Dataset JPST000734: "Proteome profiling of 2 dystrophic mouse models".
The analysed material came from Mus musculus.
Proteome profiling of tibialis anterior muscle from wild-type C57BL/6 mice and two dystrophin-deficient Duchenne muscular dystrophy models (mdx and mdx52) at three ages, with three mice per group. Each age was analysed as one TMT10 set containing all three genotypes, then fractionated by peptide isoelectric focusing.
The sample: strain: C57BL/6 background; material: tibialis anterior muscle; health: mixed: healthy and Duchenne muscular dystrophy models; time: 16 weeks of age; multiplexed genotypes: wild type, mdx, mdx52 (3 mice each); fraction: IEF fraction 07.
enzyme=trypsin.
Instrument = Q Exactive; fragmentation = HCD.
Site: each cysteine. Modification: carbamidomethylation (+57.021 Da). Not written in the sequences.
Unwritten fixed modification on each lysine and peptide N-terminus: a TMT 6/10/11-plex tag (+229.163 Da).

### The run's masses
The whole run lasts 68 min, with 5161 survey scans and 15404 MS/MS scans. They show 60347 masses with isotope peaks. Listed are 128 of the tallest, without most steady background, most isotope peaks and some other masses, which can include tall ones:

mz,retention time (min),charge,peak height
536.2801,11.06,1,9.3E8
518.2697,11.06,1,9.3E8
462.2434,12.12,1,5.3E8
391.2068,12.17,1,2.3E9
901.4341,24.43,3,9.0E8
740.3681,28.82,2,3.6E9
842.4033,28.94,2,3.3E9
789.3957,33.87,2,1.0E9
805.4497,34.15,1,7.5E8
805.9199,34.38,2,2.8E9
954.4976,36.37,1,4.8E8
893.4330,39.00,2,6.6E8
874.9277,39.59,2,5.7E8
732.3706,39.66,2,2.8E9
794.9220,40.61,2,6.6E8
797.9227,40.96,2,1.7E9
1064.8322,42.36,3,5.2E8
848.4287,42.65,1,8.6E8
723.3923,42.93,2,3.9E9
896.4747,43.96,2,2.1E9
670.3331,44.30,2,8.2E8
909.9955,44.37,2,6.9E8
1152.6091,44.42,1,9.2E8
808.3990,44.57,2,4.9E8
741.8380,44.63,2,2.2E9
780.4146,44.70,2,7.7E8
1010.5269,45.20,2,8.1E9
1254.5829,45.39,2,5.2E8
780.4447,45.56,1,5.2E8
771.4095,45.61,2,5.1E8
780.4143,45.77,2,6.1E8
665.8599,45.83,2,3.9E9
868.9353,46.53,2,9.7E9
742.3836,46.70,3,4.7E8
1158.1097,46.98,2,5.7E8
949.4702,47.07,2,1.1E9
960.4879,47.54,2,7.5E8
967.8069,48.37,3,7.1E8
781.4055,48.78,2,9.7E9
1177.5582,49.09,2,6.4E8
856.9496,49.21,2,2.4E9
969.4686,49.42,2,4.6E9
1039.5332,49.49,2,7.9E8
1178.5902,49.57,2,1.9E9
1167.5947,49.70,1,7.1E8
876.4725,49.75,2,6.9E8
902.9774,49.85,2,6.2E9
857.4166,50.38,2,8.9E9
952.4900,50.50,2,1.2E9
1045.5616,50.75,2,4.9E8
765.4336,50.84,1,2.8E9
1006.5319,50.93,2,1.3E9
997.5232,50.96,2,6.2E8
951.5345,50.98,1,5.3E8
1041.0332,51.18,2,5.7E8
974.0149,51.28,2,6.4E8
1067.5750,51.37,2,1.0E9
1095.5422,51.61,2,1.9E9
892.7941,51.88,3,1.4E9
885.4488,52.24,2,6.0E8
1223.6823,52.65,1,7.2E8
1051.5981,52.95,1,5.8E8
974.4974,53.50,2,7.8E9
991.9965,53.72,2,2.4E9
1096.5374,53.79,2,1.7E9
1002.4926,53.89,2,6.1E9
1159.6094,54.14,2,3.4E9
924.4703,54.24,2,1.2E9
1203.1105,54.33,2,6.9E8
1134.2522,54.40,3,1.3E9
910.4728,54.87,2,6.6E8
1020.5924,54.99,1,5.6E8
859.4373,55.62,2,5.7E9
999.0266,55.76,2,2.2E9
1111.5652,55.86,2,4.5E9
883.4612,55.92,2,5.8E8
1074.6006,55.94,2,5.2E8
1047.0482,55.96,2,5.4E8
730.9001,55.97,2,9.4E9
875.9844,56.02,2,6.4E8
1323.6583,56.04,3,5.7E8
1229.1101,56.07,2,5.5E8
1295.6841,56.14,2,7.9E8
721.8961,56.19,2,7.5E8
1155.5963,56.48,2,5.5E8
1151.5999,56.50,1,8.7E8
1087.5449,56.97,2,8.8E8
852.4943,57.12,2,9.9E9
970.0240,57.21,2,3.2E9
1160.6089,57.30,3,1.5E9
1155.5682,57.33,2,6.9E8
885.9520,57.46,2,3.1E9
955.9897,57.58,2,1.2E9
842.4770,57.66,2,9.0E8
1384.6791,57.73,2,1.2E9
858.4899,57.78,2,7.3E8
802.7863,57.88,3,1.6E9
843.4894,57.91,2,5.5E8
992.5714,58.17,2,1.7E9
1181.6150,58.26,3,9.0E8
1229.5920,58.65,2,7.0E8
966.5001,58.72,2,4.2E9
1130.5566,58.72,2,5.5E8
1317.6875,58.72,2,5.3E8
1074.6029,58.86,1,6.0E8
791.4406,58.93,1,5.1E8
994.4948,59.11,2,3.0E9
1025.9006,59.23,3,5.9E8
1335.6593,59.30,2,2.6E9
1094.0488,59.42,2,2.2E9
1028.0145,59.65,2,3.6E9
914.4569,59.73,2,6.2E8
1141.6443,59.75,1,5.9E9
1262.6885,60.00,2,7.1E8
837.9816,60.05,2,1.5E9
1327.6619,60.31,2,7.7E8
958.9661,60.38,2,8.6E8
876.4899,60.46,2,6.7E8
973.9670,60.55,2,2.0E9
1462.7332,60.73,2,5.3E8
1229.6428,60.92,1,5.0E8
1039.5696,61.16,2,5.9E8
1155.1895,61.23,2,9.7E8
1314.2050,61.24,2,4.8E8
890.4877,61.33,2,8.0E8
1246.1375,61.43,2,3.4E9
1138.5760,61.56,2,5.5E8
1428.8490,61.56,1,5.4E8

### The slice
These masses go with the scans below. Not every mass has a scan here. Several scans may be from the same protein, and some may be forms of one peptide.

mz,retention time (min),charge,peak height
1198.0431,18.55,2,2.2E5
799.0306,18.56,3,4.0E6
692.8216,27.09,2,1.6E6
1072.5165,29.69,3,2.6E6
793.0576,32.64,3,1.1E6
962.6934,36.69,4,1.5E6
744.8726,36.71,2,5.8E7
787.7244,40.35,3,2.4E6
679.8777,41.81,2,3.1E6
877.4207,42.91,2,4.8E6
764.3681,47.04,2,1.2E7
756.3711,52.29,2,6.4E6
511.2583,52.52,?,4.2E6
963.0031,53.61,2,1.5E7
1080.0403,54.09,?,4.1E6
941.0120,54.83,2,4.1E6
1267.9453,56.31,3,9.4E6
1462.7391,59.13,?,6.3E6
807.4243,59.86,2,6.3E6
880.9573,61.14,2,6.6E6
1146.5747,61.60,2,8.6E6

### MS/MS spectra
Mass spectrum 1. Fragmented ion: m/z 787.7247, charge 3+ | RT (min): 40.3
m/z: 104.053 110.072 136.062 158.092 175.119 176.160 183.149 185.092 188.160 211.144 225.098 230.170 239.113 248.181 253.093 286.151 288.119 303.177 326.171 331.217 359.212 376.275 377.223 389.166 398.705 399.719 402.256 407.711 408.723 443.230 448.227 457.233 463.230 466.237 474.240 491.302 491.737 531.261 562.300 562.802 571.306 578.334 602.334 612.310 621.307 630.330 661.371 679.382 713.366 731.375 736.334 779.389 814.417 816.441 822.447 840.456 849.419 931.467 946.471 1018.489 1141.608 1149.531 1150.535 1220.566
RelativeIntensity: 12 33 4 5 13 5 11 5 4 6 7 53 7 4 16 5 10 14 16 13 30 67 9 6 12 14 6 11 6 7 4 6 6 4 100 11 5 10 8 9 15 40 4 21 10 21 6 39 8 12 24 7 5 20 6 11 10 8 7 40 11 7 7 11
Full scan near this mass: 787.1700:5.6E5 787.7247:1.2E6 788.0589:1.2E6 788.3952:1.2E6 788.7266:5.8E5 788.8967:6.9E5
Matches:
1. EN[Deamidated]GVTTADMAPLDHTSDK - very strong, 99%
From: Ubiquitin carboxyl-terminal hydrolase 47 (Usp47, Q8BY87)
Labelled peaks: y1 376.275, y2 491.302, y3 578.334, y4 679.382, y5 816.441, y5^2+ 408.723, y6 931.467, y6^2+ 466.237, y8 1141.608, y8^2+ 571.306, b1 359.212, b2 474.240, b3 531.261, b4 630.330, b5 731.375, b8 1018.489, b9 1149.531, b10 1220.566, y4-H2O 661.371, y5-H2O^2+ 399.719, y6-H2O^2+ 457.233, y8-H2O^2+ 562.300, b5-H2O 713.366, b6-H2O 814.417, a1 331.217, a4 602.334, internal PL-CO 183.149, internal PL 211.144, internal DH-CO 225.098, internal HT 239.113, internal DH 253.093, internal TAD 288.119, internal PLD 326.171, internal TTAD 389.166, internal PLDH 463.230, imm. M 104.053, imm. H 110.072, tag ion 230.170, y8-H2O^2+ iso1 562.802, b9 iso1 1150.535

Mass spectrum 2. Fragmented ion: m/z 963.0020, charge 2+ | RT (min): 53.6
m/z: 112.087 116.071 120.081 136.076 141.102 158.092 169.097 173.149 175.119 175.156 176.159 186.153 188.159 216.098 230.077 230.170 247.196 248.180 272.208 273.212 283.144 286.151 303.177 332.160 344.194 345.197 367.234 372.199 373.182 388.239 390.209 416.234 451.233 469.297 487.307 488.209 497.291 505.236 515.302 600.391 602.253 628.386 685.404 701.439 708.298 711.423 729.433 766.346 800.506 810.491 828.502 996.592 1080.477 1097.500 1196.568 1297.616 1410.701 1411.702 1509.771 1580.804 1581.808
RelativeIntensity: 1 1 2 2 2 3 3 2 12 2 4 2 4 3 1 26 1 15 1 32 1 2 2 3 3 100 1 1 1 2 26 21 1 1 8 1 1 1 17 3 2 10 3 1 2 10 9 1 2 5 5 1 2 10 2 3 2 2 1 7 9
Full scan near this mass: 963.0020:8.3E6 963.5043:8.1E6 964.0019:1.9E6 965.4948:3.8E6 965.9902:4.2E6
Matches:
1. N[Deamidated]AVITVPAYFNDSQR - very strong, 99%
From: Stress-70 protein, mitochondrial (Hspa9, P38647) (or a close relative)
Labelled peaks: y1 175.119, y2 303.177, y3 390.209, y4 505.236, y6 766.346, y9 1097.500, y10 1196.568, y11 1297.616, y12 1410.701, y13 1509.771, y14 1580.804, b1 345.197, b2 416.234, b3 515.302, b4 628.386, b5 729.433, b6 828.502, b8 996.592, y1-NH3 158.092, y2-NH3 286.151, y3-H2O 372.199, y3-NH3 373.182, y4-NH3 488.209, y5-NH3 602.253, y9-NH3 1080.477, b3-H2O 497.291, b5-H2O 711.423, b6-H2O 810.491, a2 388.239, a3 487.307, a4 600.391, a5 701.439, a6 800.506, internal PA-CO 141.102, internal PA 169.097, internal SQ 216.098, internal ND 230.077, internal PAY 332.160, internal PAYFND 708.298, imm. R-NH3 112.087, imm. F 120.081, imm. Y 136.076, tag ion 230.170, y12 iso1 1411.702, y14 iso1 1581.808

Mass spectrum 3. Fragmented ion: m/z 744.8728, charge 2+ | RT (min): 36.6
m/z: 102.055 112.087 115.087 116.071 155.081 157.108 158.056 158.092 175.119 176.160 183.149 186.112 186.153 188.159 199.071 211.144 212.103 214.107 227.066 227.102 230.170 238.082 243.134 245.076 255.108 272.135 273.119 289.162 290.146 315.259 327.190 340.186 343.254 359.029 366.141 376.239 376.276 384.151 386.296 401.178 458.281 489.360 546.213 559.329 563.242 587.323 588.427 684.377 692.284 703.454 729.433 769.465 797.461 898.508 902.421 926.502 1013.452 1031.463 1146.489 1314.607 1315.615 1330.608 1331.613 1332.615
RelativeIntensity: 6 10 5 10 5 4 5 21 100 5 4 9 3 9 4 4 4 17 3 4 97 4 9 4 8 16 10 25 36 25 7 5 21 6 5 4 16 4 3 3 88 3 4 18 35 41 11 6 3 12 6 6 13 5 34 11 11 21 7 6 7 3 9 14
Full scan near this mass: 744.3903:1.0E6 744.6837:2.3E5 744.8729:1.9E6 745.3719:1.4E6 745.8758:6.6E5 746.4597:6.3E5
Matches:
1. IDEPLEGSEDR - very strong, 99%
From: Heterogeneous nuclear ribonucleoprotein K (Hnrnpk, P61979)
Labelled peaks: y1 175.119, y2 290.146, y5 563.242, y6 692.284, y8 902.421, y9 1031.463, y10 1146.489, b1 343.254, b2 458.281, b3 587.323, b4 684.377, b5 797.461, b6 926.502, y1-H2O 157.108, y1-NH3 158.092, y2-H2O 272.135, y2-NH3 273.119, y3-H2O 401.178, y5-NH3 546.213, y9-H2O 1013.452, a1 315.259, a3 559.329, a5 769.465, a6 898.508, internal PL-CO 183.149, internal PL 211.144, internal DE-H2O 227.066, internal EP 227.102, internal LE 243.134, internal DE 245.076, internal EPL 340.186, imm. E 102.055, imm. R-NH3 112.087, tag ion 230.170

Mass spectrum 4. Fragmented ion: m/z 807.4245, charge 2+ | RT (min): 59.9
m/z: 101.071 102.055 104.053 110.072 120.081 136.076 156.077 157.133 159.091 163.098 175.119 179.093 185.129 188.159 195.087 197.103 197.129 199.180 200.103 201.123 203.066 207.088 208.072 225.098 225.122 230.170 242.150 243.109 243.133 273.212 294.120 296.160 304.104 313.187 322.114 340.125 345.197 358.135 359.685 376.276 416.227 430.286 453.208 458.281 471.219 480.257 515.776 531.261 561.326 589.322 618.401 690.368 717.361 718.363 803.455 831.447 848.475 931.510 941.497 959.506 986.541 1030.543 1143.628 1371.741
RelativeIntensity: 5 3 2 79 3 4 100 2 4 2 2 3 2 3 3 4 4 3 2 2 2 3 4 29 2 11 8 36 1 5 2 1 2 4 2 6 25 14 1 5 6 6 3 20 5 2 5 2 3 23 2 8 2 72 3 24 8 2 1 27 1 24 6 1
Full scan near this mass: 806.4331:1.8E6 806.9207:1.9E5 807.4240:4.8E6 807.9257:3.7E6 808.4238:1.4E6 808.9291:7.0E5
Matches:
1. DLMELQALIDSH - very strong, 99%
From: Troponin T, fast skeletal muscle (Tnnt3, Q9QZ47)
Labelled peaks: y1 156.077, y2 243.109, y3 358.135, y4 471.219, b1 345.197, b2 458.281, b3 589.322, b4 718.363, b5 831.447, b6 959.506, b7 1030.543, b8 1143.628, b10 1371.741, y2-H2O 225.098, y3-H2O 340.125, y4-H2O 453.208, b6-H2O 941.497, a2 430.286, a3 561.326, a4 690.368, a5 803.455, a6 931.510, internal AL-CO 157.133, internal AL 185.129, internal QA 200.103, internal DS 203.066, internal EL-H2O 225.122, internal LQ 242.150, internal EL 243.133, internal LQA 313.187, imm. Q 101.071, imm. E 102.055, imm. M 104.053, imm. H 110.072, tag ion 230.170

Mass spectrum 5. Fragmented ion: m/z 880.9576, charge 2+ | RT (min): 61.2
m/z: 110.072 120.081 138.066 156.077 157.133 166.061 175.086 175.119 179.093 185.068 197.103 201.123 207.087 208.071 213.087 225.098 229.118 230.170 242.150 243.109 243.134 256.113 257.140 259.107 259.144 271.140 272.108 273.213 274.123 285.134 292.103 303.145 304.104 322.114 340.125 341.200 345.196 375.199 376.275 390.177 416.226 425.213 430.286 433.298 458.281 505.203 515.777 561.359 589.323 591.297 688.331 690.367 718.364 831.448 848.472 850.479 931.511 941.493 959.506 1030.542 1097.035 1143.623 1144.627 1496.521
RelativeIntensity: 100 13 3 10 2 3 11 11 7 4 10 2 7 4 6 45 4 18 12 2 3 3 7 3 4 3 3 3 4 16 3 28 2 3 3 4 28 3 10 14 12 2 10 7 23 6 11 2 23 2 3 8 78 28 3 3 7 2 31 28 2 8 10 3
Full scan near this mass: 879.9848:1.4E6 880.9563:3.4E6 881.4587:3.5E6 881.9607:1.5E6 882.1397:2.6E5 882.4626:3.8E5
Against scan 4, the neutral mass is about 147.07 Da heavier. The peaks in common include scan 4's b1, b2, b3, b4, b5, b6, b7 and b8. Shifted by that mass: scan 4's y1 to 303.145 (y2 here), y2 to 390.177 (y3 here), y3 to 505.203 (y4 here).
Matches:
1. DLMELQALIDSHF - very strong, 99%
From: Troponin T, fast skeletal muscle (Tnnt3, Q9QZ47)
Labelled peaks: y2 303.145, y3 390.177, y4 505.203, b1 345.196, b2 458.281, b3 589.323, b4 718.364, b5 831.448, b6 959.506, b7 1030.542, b8 1143.623, y2-H2O 285.134, b6-H2O 941.493, a2 430.286, a4 690.367, a6 931.511, internal SH-CO 197.103, internal ID-CO 201.123, internal SH-H2O 207.087, internal SH 225.098, internal ID 229.118, internal LQ 242.150, internal EL 243.134, internal DSH-H2O 322.114, internal DSH 340.125, imm. H 110.072, imm. F 120.081, tag ion 230.170, b8 iso1 1144.627

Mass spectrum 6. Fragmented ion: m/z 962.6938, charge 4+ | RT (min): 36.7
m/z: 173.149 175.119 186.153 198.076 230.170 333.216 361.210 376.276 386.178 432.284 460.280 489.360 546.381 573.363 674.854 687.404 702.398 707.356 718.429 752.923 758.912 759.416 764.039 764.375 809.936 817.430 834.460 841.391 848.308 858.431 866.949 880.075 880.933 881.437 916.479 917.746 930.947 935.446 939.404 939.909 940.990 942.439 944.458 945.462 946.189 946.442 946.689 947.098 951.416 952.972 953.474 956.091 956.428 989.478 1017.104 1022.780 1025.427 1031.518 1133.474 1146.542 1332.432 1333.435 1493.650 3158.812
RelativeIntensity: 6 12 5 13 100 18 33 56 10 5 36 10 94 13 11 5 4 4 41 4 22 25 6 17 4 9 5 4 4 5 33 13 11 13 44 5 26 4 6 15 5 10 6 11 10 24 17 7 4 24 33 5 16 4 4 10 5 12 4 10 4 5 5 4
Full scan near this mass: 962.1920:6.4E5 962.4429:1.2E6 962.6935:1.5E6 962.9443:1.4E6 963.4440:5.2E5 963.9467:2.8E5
Matches:
1. MVLNNDQKDTDGDGRGDACDDDM[Oxidation]DGDGIK isolated at M+2 - very strong, 99%
From: Thrombospondin-4 (Thbs4, Q9Z1T2)
Labelled peaks: y1 376.276, y2 489.360, y3 546.381, y5 718.429, b1 361.210, b2 460.280, b3 573.363, b4 687.404, b6 916.479, b9^2+ 758.912, b11^2+ 866.949, b13^2+ 952.972, b17^3+ 764.039, b21^3+ 917.746, b22^3+ 956.091, y8-CH4SO 1031.518, y9-CH4SO 1146.542, b11-NH3^2+ 858.431, b13-NH3^2+ 944.458, a1 333.216, a2 432.284, p-CH4SO^4+ 946.189, internal GDGR 386.178, internal QKDT 702.398, tag ion 230.170, b9^2+ iso1 759.416, b17^3+ iso1 764.375, p-CH4SO^4+ iso1 946.442, p-CH4SO^4+ iso2 946.689, b13^2+ iso1 953.474, b22^3+ iso1 956.428

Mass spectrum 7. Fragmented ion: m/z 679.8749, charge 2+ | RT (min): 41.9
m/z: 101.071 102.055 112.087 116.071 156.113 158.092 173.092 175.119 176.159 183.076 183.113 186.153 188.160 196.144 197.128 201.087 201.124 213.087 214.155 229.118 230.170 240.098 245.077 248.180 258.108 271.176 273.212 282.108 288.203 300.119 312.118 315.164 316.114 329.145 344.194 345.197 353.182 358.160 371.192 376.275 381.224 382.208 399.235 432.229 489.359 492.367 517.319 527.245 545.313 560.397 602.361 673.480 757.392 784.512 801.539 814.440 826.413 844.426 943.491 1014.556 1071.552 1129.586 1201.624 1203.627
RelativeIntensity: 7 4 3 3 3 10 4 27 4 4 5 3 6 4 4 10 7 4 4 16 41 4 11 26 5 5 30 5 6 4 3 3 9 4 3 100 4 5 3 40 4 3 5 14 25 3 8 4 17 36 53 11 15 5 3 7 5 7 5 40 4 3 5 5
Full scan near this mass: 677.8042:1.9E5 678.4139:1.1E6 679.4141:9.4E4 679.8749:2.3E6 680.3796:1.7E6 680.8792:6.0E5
Matches:
1. N[Deamidated]SLPDSVQIR - very strong, 99%
From: Eukaryotic translation initiation factor 6 (Eif6, O55135)
Labelled peaks: y1 175.119, y2 288.203, y5 602.361, y7 814.440, y9 1014.556, b1 345.197, b2 432.229, b3 545.313, b5 757.392, b6 844.426, b7 943.491, b8 1071.552, y1-NH3 158.092, y2-NH3 271.176, y3-NH3 399.235, b6-H2O 826.413, a3 517.319, internal SL-H2O 183.113, internal SL 201.124, internal PD 213.087, internal PDS-H2O 282.108, internal PDS 300.119, internal SVQ 315.164, internal PDSVQ 527.245, imm. Q 101.071, imm. R-NH3 112.087, tag ion 230.170

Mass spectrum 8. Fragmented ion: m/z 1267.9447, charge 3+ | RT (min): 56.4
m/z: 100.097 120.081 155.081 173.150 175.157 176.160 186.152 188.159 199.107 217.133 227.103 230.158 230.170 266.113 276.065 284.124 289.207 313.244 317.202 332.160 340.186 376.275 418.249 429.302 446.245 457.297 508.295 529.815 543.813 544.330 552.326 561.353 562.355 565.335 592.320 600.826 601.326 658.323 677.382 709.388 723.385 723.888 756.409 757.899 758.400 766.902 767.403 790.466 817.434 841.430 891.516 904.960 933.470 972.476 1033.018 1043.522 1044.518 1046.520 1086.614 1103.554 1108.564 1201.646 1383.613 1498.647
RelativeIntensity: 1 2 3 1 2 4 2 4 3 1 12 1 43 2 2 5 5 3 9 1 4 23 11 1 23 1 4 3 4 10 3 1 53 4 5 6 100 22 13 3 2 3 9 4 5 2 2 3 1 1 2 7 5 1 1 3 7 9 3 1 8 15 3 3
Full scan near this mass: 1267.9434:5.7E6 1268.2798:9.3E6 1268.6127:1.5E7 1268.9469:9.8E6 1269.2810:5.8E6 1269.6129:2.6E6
Matches:
1. SEPDKADPFSFEGPEIVDCDGCTIDWK - very strong, 99%
From: Nucleosome assembly protein 1-like 4 (Nap1l4, Q78ZA7)
Labelled peaks: y1 376.275, y2 562.355, y3 677.382, y4 790.466, y5 891.516, y7 1108.564, y9 1383.613, y10 1498.647, b1 317.202, b2 446.245, b4 658.323, b5^2+ 508.295, b6 1086.614, b6^2+ 543.813, b7 1201.646, b7^2+ 601.326, b9^2+ 723.385, b10^2+ 766.902, b12^2+ 904.960, b13^2+ 933.470, b15^2+ 1046.520, b7-H2O^2+ 592.320, b10-H2O^2+ 757.899, a1 289.207, a2 418.249, internal GP 155.081, internal EP-CO 199.107, internal EP 227.103, internal DC 276.065, internal ADP 284.124, internal PFS 332.160, internal PEI 340.186, internal KA 429.302, internal DKA 544.330, internal PDKAD 756.409, imm. F 120.081, tag ion 230.170, b9^2+ iso1 723.888, b10-H2O^2+ iso1 758.400, b10^2+ iso1 767.403

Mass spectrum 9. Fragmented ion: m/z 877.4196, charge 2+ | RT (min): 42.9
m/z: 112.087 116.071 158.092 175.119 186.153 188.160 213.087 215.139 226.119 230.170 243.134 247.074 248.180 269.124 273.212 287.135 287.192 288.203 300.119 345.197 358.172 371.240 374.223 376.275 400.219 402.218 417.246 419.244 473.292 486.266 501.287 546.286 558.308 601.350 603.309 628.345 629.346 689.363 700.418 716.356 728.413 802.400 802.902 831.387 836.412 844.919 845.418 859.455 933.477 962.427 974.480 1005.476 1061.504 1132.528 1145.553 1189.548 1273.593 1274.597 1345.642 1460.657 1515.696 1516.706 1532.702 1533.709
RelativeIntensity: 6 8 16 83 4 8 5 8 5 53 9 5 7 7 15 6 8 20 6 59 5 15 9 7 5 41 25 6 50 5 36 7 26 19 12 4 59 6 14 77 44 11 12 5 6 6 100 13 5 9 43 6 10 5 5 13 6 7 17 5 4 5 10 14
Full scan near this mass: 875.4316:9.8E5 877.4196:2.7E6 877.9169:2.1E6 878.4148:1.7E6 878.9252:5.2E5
Matches:
1. DGVGAVMDSM[Oxidation]ELER - very strong, 99%
From: Elongation factor G, mitochondrial (Gfm1, Q8K0D5)
Labelled peaks: y1 175.119, y3 417.246, y4 546.286, b1 345.197, b2 402.218, b3 501.287, b4 558.308, b5 629.346, b6 728.413, b7 859.455, b8 974.480, b9 1061.504, y1-NH3 158.092, y2-NH3 287.135, y3-NH3 400.219, y6-CH4SO 716.356, y7-CH4SO 831.387, y8-CH4SO 962.427, y10-CH4SO 1132.528, y11-CH4SO 1189.548, y13-CH4SO 1345.642, b11-CH4SO 1273.593, a2 374.223, a3 473.292, a5 601.350, a6 700.418, p-CH4SO^2+ 845.418, internal EL-CO 215.139, internal EL 243.134, internal MD 247.074, imm. R-NH3 112.087, tag ion 230.170, b11-CH4SO iso1 1274.597

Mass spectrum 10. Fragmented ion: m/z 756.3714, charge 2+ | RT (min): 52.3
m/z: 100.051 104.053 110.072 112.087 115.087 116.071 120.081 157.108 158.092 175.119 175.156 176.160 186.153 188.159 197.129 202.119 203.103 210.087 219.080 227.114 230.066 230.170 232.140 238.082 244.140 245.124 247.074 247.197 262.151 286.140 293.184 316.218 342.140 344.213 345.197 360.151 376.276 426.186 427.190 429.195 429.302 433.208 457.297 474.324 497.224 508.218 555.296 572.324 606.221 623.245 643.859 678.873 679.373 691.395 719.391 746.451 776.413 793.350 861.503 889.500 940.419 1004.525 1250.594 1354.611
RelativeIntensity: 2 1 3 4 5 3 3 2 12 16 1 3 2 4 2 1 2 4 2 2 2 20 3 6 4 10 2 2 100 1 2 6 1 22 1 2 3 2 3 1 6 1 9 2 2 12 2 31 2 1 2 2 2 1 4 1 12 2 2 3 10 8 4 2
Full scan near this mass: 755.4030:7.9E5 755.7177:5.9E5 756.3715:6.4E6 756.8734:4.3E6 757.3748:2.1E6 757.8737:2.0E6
Matches:
1. NLDFGIDMDSR - very strong, 99%
From: ATP-binding cassette sub-family F member 1 (Abcf1, Q6P542)
Labelled peaks: y1 175.119, y2 262.151, y4 508.218, y5 623.245, y7 793.350, y8 940.419, b1 344.213, b2 457.297, b3 572.324, b4 719.391, b5 776.413, b6 889.500, b7 1004.525, b9 1250.594, y1-H2O 157.108, y1-NH3 158.092, y2-H2O 244.140, y2-NH3 245.124, y3-NH3 360.151, y5-NH3 606.221, b3-NH3 555.296, a1 316.218, a2 429.302, a4 691.395, a6 861.503, internal DM-CO 219.080, internal DM 247.074, internal GID 286.140, internal LDFG 433.208, imm. M 104.053, imm. R-NH3 112.087, imm. F 120.081, tag ion 230.170

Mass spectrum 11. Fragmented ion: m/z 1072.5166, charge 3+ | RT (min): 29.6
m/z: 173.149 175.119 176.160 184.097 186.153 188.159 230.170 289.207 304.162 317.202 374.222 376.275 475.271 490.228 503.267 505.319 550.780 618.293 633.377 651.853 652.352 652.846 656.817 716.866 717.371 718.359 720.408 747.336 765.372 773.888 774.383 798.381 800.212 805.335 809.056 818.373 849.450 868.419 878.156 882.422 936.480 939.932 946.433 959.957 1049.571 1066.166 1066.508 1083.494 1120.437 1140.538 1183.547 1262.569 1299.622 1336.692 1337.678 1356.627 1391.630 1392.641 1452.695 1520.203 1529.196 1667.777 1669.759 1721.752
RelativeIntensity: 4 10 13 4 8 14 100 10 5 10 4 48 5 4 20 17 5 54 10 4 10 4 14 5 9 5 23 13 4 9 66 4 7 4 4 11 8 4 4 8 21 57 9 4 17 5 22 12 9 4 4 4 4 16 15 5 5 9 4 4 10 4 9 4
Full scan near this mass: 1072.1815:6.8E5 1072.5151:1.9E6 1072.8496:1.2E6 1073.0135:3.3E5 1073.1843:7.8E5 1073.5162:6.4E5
Matches:
1. SGEN[Deamidated]EAQKEDSEDTGELSESQEK isolated at M+1 - strong, 90%
From: SH3 domain-binding glutamic acid-rich protein (Sh3bgr, Q9WUZ7)
Labelled peaks: y1 376.275, y2 505.319, y3 633.377, y4 720.408, y5 849.450, y6 936.480, y7 1049.571, y13 1667.777, b1 317.202, b2 374.222, b3 503.267, b4 618.293, b5 747.336, b6 818.373, b7 946.433, b8^2+ 652.352, b9^2+ 716.866, b10^2+ 774.383, b12^2+ 882.422, b13^2+ 939.932, b16^2+ 1083.494, b18^2+ 1183.547, b10-H2O^2+ 765.372, a1 289.207, a3 475.271, p-NH3^3+ 1066.508, tag ion 230.170, b9^2+ iso1 717.371

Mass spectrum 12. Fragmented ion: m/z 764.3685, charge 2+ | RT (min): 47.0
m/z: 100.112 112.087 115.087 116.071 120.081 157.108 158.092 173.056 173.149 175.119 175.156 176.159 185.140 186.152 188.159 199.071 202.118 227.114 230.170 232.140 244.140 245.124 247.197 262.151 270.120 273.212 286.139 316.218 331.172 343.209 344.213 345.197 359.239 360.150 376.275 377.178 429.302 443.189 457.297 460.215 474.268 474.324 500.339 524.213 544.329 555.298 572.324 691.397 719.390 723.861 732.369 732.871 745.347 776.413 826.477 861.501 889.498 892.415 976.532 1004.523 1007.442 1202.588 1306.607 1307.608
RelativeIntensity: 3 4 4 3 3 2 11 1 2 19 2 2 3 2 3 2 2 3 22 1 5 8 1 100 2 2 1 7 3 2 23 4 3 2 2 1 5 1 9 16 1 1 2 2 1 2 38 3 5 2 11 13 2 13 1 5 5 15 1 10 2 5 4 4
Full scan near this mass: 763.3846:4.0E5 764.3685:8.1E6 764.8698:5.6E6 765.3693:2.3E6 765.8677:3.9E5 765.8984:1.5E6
Against scan 10, this peptide measures about 15.99 Da heavier. Recurring here: scan 10's b2, b3, b4, b5, b6, b7, y1 and y2. Moved by the same mass: scan 10's y4 to 524.213.
Matches:
1. NLDFGIDM[Oxidation]DSR - very strong, 99%
From: ATP-binding cassette sub-family F member 1 (Abcf1, Q6P542)
Labelled peaks: y1 175.119, y2 262.151, y3 377.178, y4 524.213, b1 344.213, b2 457.297, b3 572.324, b4 719.390, b5 776.413, b6 889.498, b7 1004.523, y1-H2O 157.108, y1-NH3 158.092, y2-H2O 244.140, y2-NH3 245.124, y3-NH3 360.150, y4-CH4SO 460.215, y7-CH4SO 745.347, y8-CH4SO 892.415, y9-CH4SO 1007.442, b3-NH3 555.298, b9-CH4SO 1202.588, a1 316.218, a2 429.302, a3 544.329, a4 691.397, a6 861.501, a7 976.532, p-CH4SO^2+ 732.369, internal GID 286.139, imm. R-NH3 112.087, imm. F 120.081, tag ion 230.170, p-CH4SO^2+ iso1 732.871

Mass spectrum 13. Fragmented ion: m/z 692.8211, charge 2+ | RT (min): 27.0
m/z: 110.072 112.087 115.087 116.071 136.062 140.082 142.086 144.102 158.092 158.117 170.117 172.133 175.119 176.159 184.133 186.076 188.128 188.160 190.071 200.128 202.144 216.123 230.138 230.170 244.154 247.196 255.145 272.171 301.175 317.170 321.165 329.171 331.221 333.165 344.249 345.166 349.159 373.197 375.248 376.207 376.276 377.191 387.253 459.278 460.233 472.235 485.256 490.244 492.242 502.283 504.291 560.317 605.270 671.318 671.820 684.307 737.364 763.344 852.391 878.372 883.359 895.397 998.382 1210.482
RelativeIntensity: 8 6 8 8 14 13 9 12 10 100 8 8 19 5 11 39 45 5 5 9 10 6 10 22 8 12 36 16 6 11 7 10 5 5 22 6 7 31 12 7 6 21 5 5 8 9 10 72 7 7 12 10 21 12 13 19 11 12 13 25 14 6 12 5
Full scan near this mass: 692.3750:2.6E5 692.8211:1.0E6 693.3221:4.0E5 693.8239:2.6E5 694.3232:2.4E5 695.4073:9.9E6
Matches:
1. R[Deamidated]DYDDMSPR - strong, 90%
From: Heterogeneous nuclear ribonucleoprotein K (Hnrnpk, P61979)
Labelled peaks: y1 175.119, y2 272.171, y4 490.244, y5 605.270, y7 883.359, y8 998.382, b1 387.253, b2 502.283, b5 895.397, y1-NH3 158.092, y2-NH3 255.145, y4-H2O 472.235, b2-NH3 485.256, b4-NH3 763.344, b5-NH3 878.372, p-NH3^2+ 684.307, imm. R-NH3 112.087, tag ion 230.170

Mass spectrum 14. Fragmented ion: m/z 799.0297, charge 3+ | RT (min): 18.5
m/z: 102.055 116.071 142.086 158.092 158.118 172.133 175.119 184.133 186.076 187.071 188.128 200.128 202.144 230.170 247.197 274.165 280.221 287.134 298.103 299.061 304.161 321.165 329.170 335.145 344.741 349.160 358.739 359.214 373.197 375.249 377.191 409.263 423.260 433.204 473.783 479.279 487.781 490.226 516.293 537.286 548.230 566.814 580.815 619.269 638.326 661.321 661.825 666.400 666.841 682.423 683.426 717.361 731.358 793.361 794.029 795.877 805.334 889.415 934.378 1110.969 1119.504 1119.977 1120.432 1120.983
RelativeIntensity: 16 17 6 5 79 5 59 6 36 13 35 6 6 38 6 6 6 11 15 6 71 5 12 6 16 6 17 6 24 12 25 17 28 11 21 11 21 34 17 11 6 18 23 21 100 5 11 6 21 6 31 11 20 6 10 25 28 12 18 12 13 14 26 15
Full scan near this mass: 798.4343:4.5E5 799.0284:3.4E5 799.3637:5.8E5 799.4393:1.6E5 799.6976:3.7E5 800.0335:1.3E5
Matches:
1. KEEEGEDGEEGEEGEER - very strong, 99%
From: SH3 domain-binding glutamic acid-rich protein (Sh3bgr, Q9WUZ7)
Labelled peaks: y1 175.119, y2 304.161, y3 433.204, y4 490.226, y5 619.269, y7 805.334, y8 934.378, y10 1120.432, b2^2+ 358.739, b3^2+ 423.260, b4^2+ 487.781, b5^2+ 516.293, b6^2+ 580.815, b7^2+ 638.326, b8^2+ 666.841, b9^2+ 731.358, b10^2+ 795.877, y1-NH3 158.092, y2-NH3 287.134, p-NH3^3+ 793.361, internal EG 187.071, imm. E 102.055, tag ion 230.170

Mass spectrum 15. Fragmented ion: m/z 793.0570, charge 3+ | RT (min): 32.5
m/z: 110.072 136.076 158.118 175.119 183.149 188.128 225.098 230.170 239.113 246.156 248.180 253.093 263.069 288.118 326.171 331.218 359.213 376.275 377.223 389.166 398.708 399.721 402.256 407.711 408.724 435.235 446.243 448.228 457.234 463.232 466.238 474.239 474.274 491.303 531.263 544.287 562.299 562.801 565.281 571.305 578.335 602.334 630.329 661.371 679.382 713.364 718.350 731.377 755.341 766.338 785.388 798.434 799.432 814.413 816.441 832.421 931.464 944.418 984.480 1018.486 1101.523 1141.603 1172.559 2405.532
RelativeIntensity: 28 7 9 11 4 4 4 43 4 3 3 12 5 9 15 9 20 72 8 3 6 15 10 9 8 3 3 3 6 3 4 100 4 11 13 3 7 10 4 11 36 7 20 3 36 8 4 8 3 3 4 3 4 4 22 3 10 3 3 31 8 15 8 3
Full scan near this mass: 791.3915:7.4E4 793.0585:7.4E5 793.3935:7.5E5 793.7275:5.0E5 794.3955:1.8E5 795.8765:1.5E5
Compared with scan 1, the neutral mass is about 16.00 Da heavier. Recurring here: scan 1's y3, y4, y5, y5^2+, y6, y6^2+, y8 and y8^2+.
Matches:
1. EN[Deamidated]GVTTADM[Oxidation]APLDHTSDK - very strong, 99%
From: Ubiquitin carboxyl-terminal hydrolase 47 (Usp47, Q8BY87)
Labelled peaks: y1 376.275, y2 491.303, y2^2+ 246.156, y3 578.335, y4 679.382, y5 816.441, y5^2+ 408.724, y6 931.464, y6^2+ 466.238, y8 1141.603, y8^2+ 571.305, b1 359.213, b2 474.239, b3 531.263, b4 630.329, b5 731.377, b6 832.421, b8 1018.486, y2-NH3 474.274, y4-H2O 661.371, y5-H2O 798.434, y5-H2O^2+ 399.721, y6-H2O^2+ 457.234, y8-H2O^2+ 562.299, b5-H2O 713.364, b6-H2O 814.413, b9-CH4SO 1101.523, b10-CH4SO 1172.559, a1 331.218, a2 446.243, a4 602.334, internal DH-CO 225.098, internal HT 239.113, internal DH 253.093, internal DM[Oxidation] 263.069, internal TAD 288.118, internal PLD 326.171, internal TTAD 389.166, internal PLDH 463.232, imm. H 110.072, tag ion 230.170, y8-H2O^2+ iso1 562.801

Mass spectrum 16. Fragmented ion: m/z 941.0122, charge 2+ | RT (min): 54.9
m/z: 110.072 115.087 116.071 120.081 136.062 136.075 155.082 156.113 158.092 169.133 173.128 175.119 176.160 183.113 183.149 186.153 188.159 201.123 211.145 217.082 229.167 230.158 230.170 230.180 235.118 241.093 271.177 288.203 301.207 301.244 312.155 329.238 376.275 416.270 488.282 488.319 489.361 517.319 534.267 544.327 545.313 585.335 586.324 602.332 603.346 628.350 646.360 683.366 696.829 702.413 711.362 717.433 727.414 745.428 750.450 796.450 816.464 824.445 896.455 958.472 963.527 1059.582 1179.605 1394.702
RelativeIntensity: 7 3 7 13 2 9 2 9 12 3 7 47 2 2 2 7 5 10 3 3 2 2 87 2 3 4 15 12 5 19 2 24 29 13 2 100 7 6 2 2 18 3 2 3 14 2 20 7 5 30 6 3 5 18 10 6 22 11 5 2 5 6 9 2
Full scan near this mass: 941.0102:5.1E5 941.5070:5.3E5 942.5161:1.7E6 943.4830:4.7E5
Matches:
1. VSETVAFTDVN[Deamidated]SILR - very strong, 99%
From: Bifunctional glutamate/proline--tRNA ligase (Eprs1, Q8CGC7)
Labelled peaks: y1 175.119, y2 288.203, y4 488.319, y5 603.346, y6 702.413, b1 329.238, b2 416.270, b3 545.313, b4 646.360, b5 745.428, b6 816.464, b7 963.527, b9 1179.605, y1-NH3 158.092, y2-NH3 271.177, y5-H2O 585.335, y5-NH3 586.324, b4-H2O 628.350, b5-H2O 727.414, a1 301.244, a3 517.319, a5 717.433, internal TV-CO 173.128, internal TV-H2O 183.113, internal TV 201.123, internal SE 217.082, imm. F 120.081, tag ion 230.170

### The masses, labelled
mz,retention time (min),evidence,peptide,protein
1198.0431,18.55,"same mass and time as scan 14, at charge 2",KEEEGEDGEEGEEGEER,Sh3bgr
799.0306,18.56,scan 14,KEEEGEDGEEGEEGEER,Sh3bgr
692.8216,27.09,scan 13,R[Deamidated]DYDDMSPR,Hnrnpk
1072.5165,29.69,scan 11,SGEN[Deamidated]EAQKEDSEDTGELSESQEK isolated at M+1,Sh3bgr
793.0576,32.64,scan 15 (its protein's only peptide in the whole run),EN[Deamidated]GVTTADM[Oxidation]APLDHTSDK,Usp47 (rests on one peptide)
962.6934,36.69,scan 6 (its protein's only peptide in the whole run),MVLNNDQKDTDGDGRGDACDDDM[Oxidation]DGDGIK isolated at M+2,Thbs4 (rests on one peptide)
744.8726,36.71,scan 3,IDEPLEGSEDR,Hnrnpk
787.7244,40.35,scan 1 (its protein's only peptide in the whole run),EN[Deamidated]GVTTADMAPLDHTSDK,Usp47 (rests on one peptide)
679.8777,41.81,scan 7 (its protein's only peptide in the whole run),N[Deamidated]SLPDSVQIR,Eif6 (rests on one peptide)
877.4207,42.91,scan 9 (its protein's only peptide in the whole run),DGVGAVMDSM[Oxidation]ELER,Gfm1 (rests on one peptide)
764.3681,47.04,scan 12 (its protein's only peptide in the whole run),NLDFGIDM[Oxidation]DSR,Abcf1 (rests on one peptide)
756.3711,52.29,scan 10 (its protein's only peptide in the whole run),NLDFGIDMDSR,Abcf1 (rests on one peptide)
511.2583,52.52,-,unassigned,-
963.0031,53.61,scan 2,N[Deamidated]AVITVPAYFNDSQR,Hspa9 (or a close relative)
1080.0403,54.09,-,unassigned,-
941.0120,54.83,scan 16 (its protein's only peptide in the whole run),VSETVAFTDVN[Deamidated]SILR,Eprs1 (rests on one peptide)
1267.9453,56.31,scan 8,SEPDKADPFSFEGPEIVDCDGCTIDWK,Nap1l4
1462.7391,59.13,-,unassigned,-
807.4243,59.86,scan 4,DLMELQALIDSH,Tnnt3
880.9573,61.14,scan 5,DLMELQALIDSHF,Tnnt3
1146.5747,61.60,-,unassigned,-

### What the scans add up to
- Scans 3 and 13: 2 peptides of Heterogeneous nuclear ribonucleoprotein K (Hnrnpk, P61979). These scans cover residues 278-286 and 423-433 of its 463 residues.
- Scans 4 and 5: 2 peptides of Troponin T, fast skeletal muscle (Tnnt3, Q9QZ47). These scans cover residues 81-93 of its 272 residues.
- Scans 11 and 14: 2 peptides of SH3 domain-binding glutamic acid-rich protein (Sh3bgr, Q9WUZ7). These scans cover residues 136-175 of its 214 residues.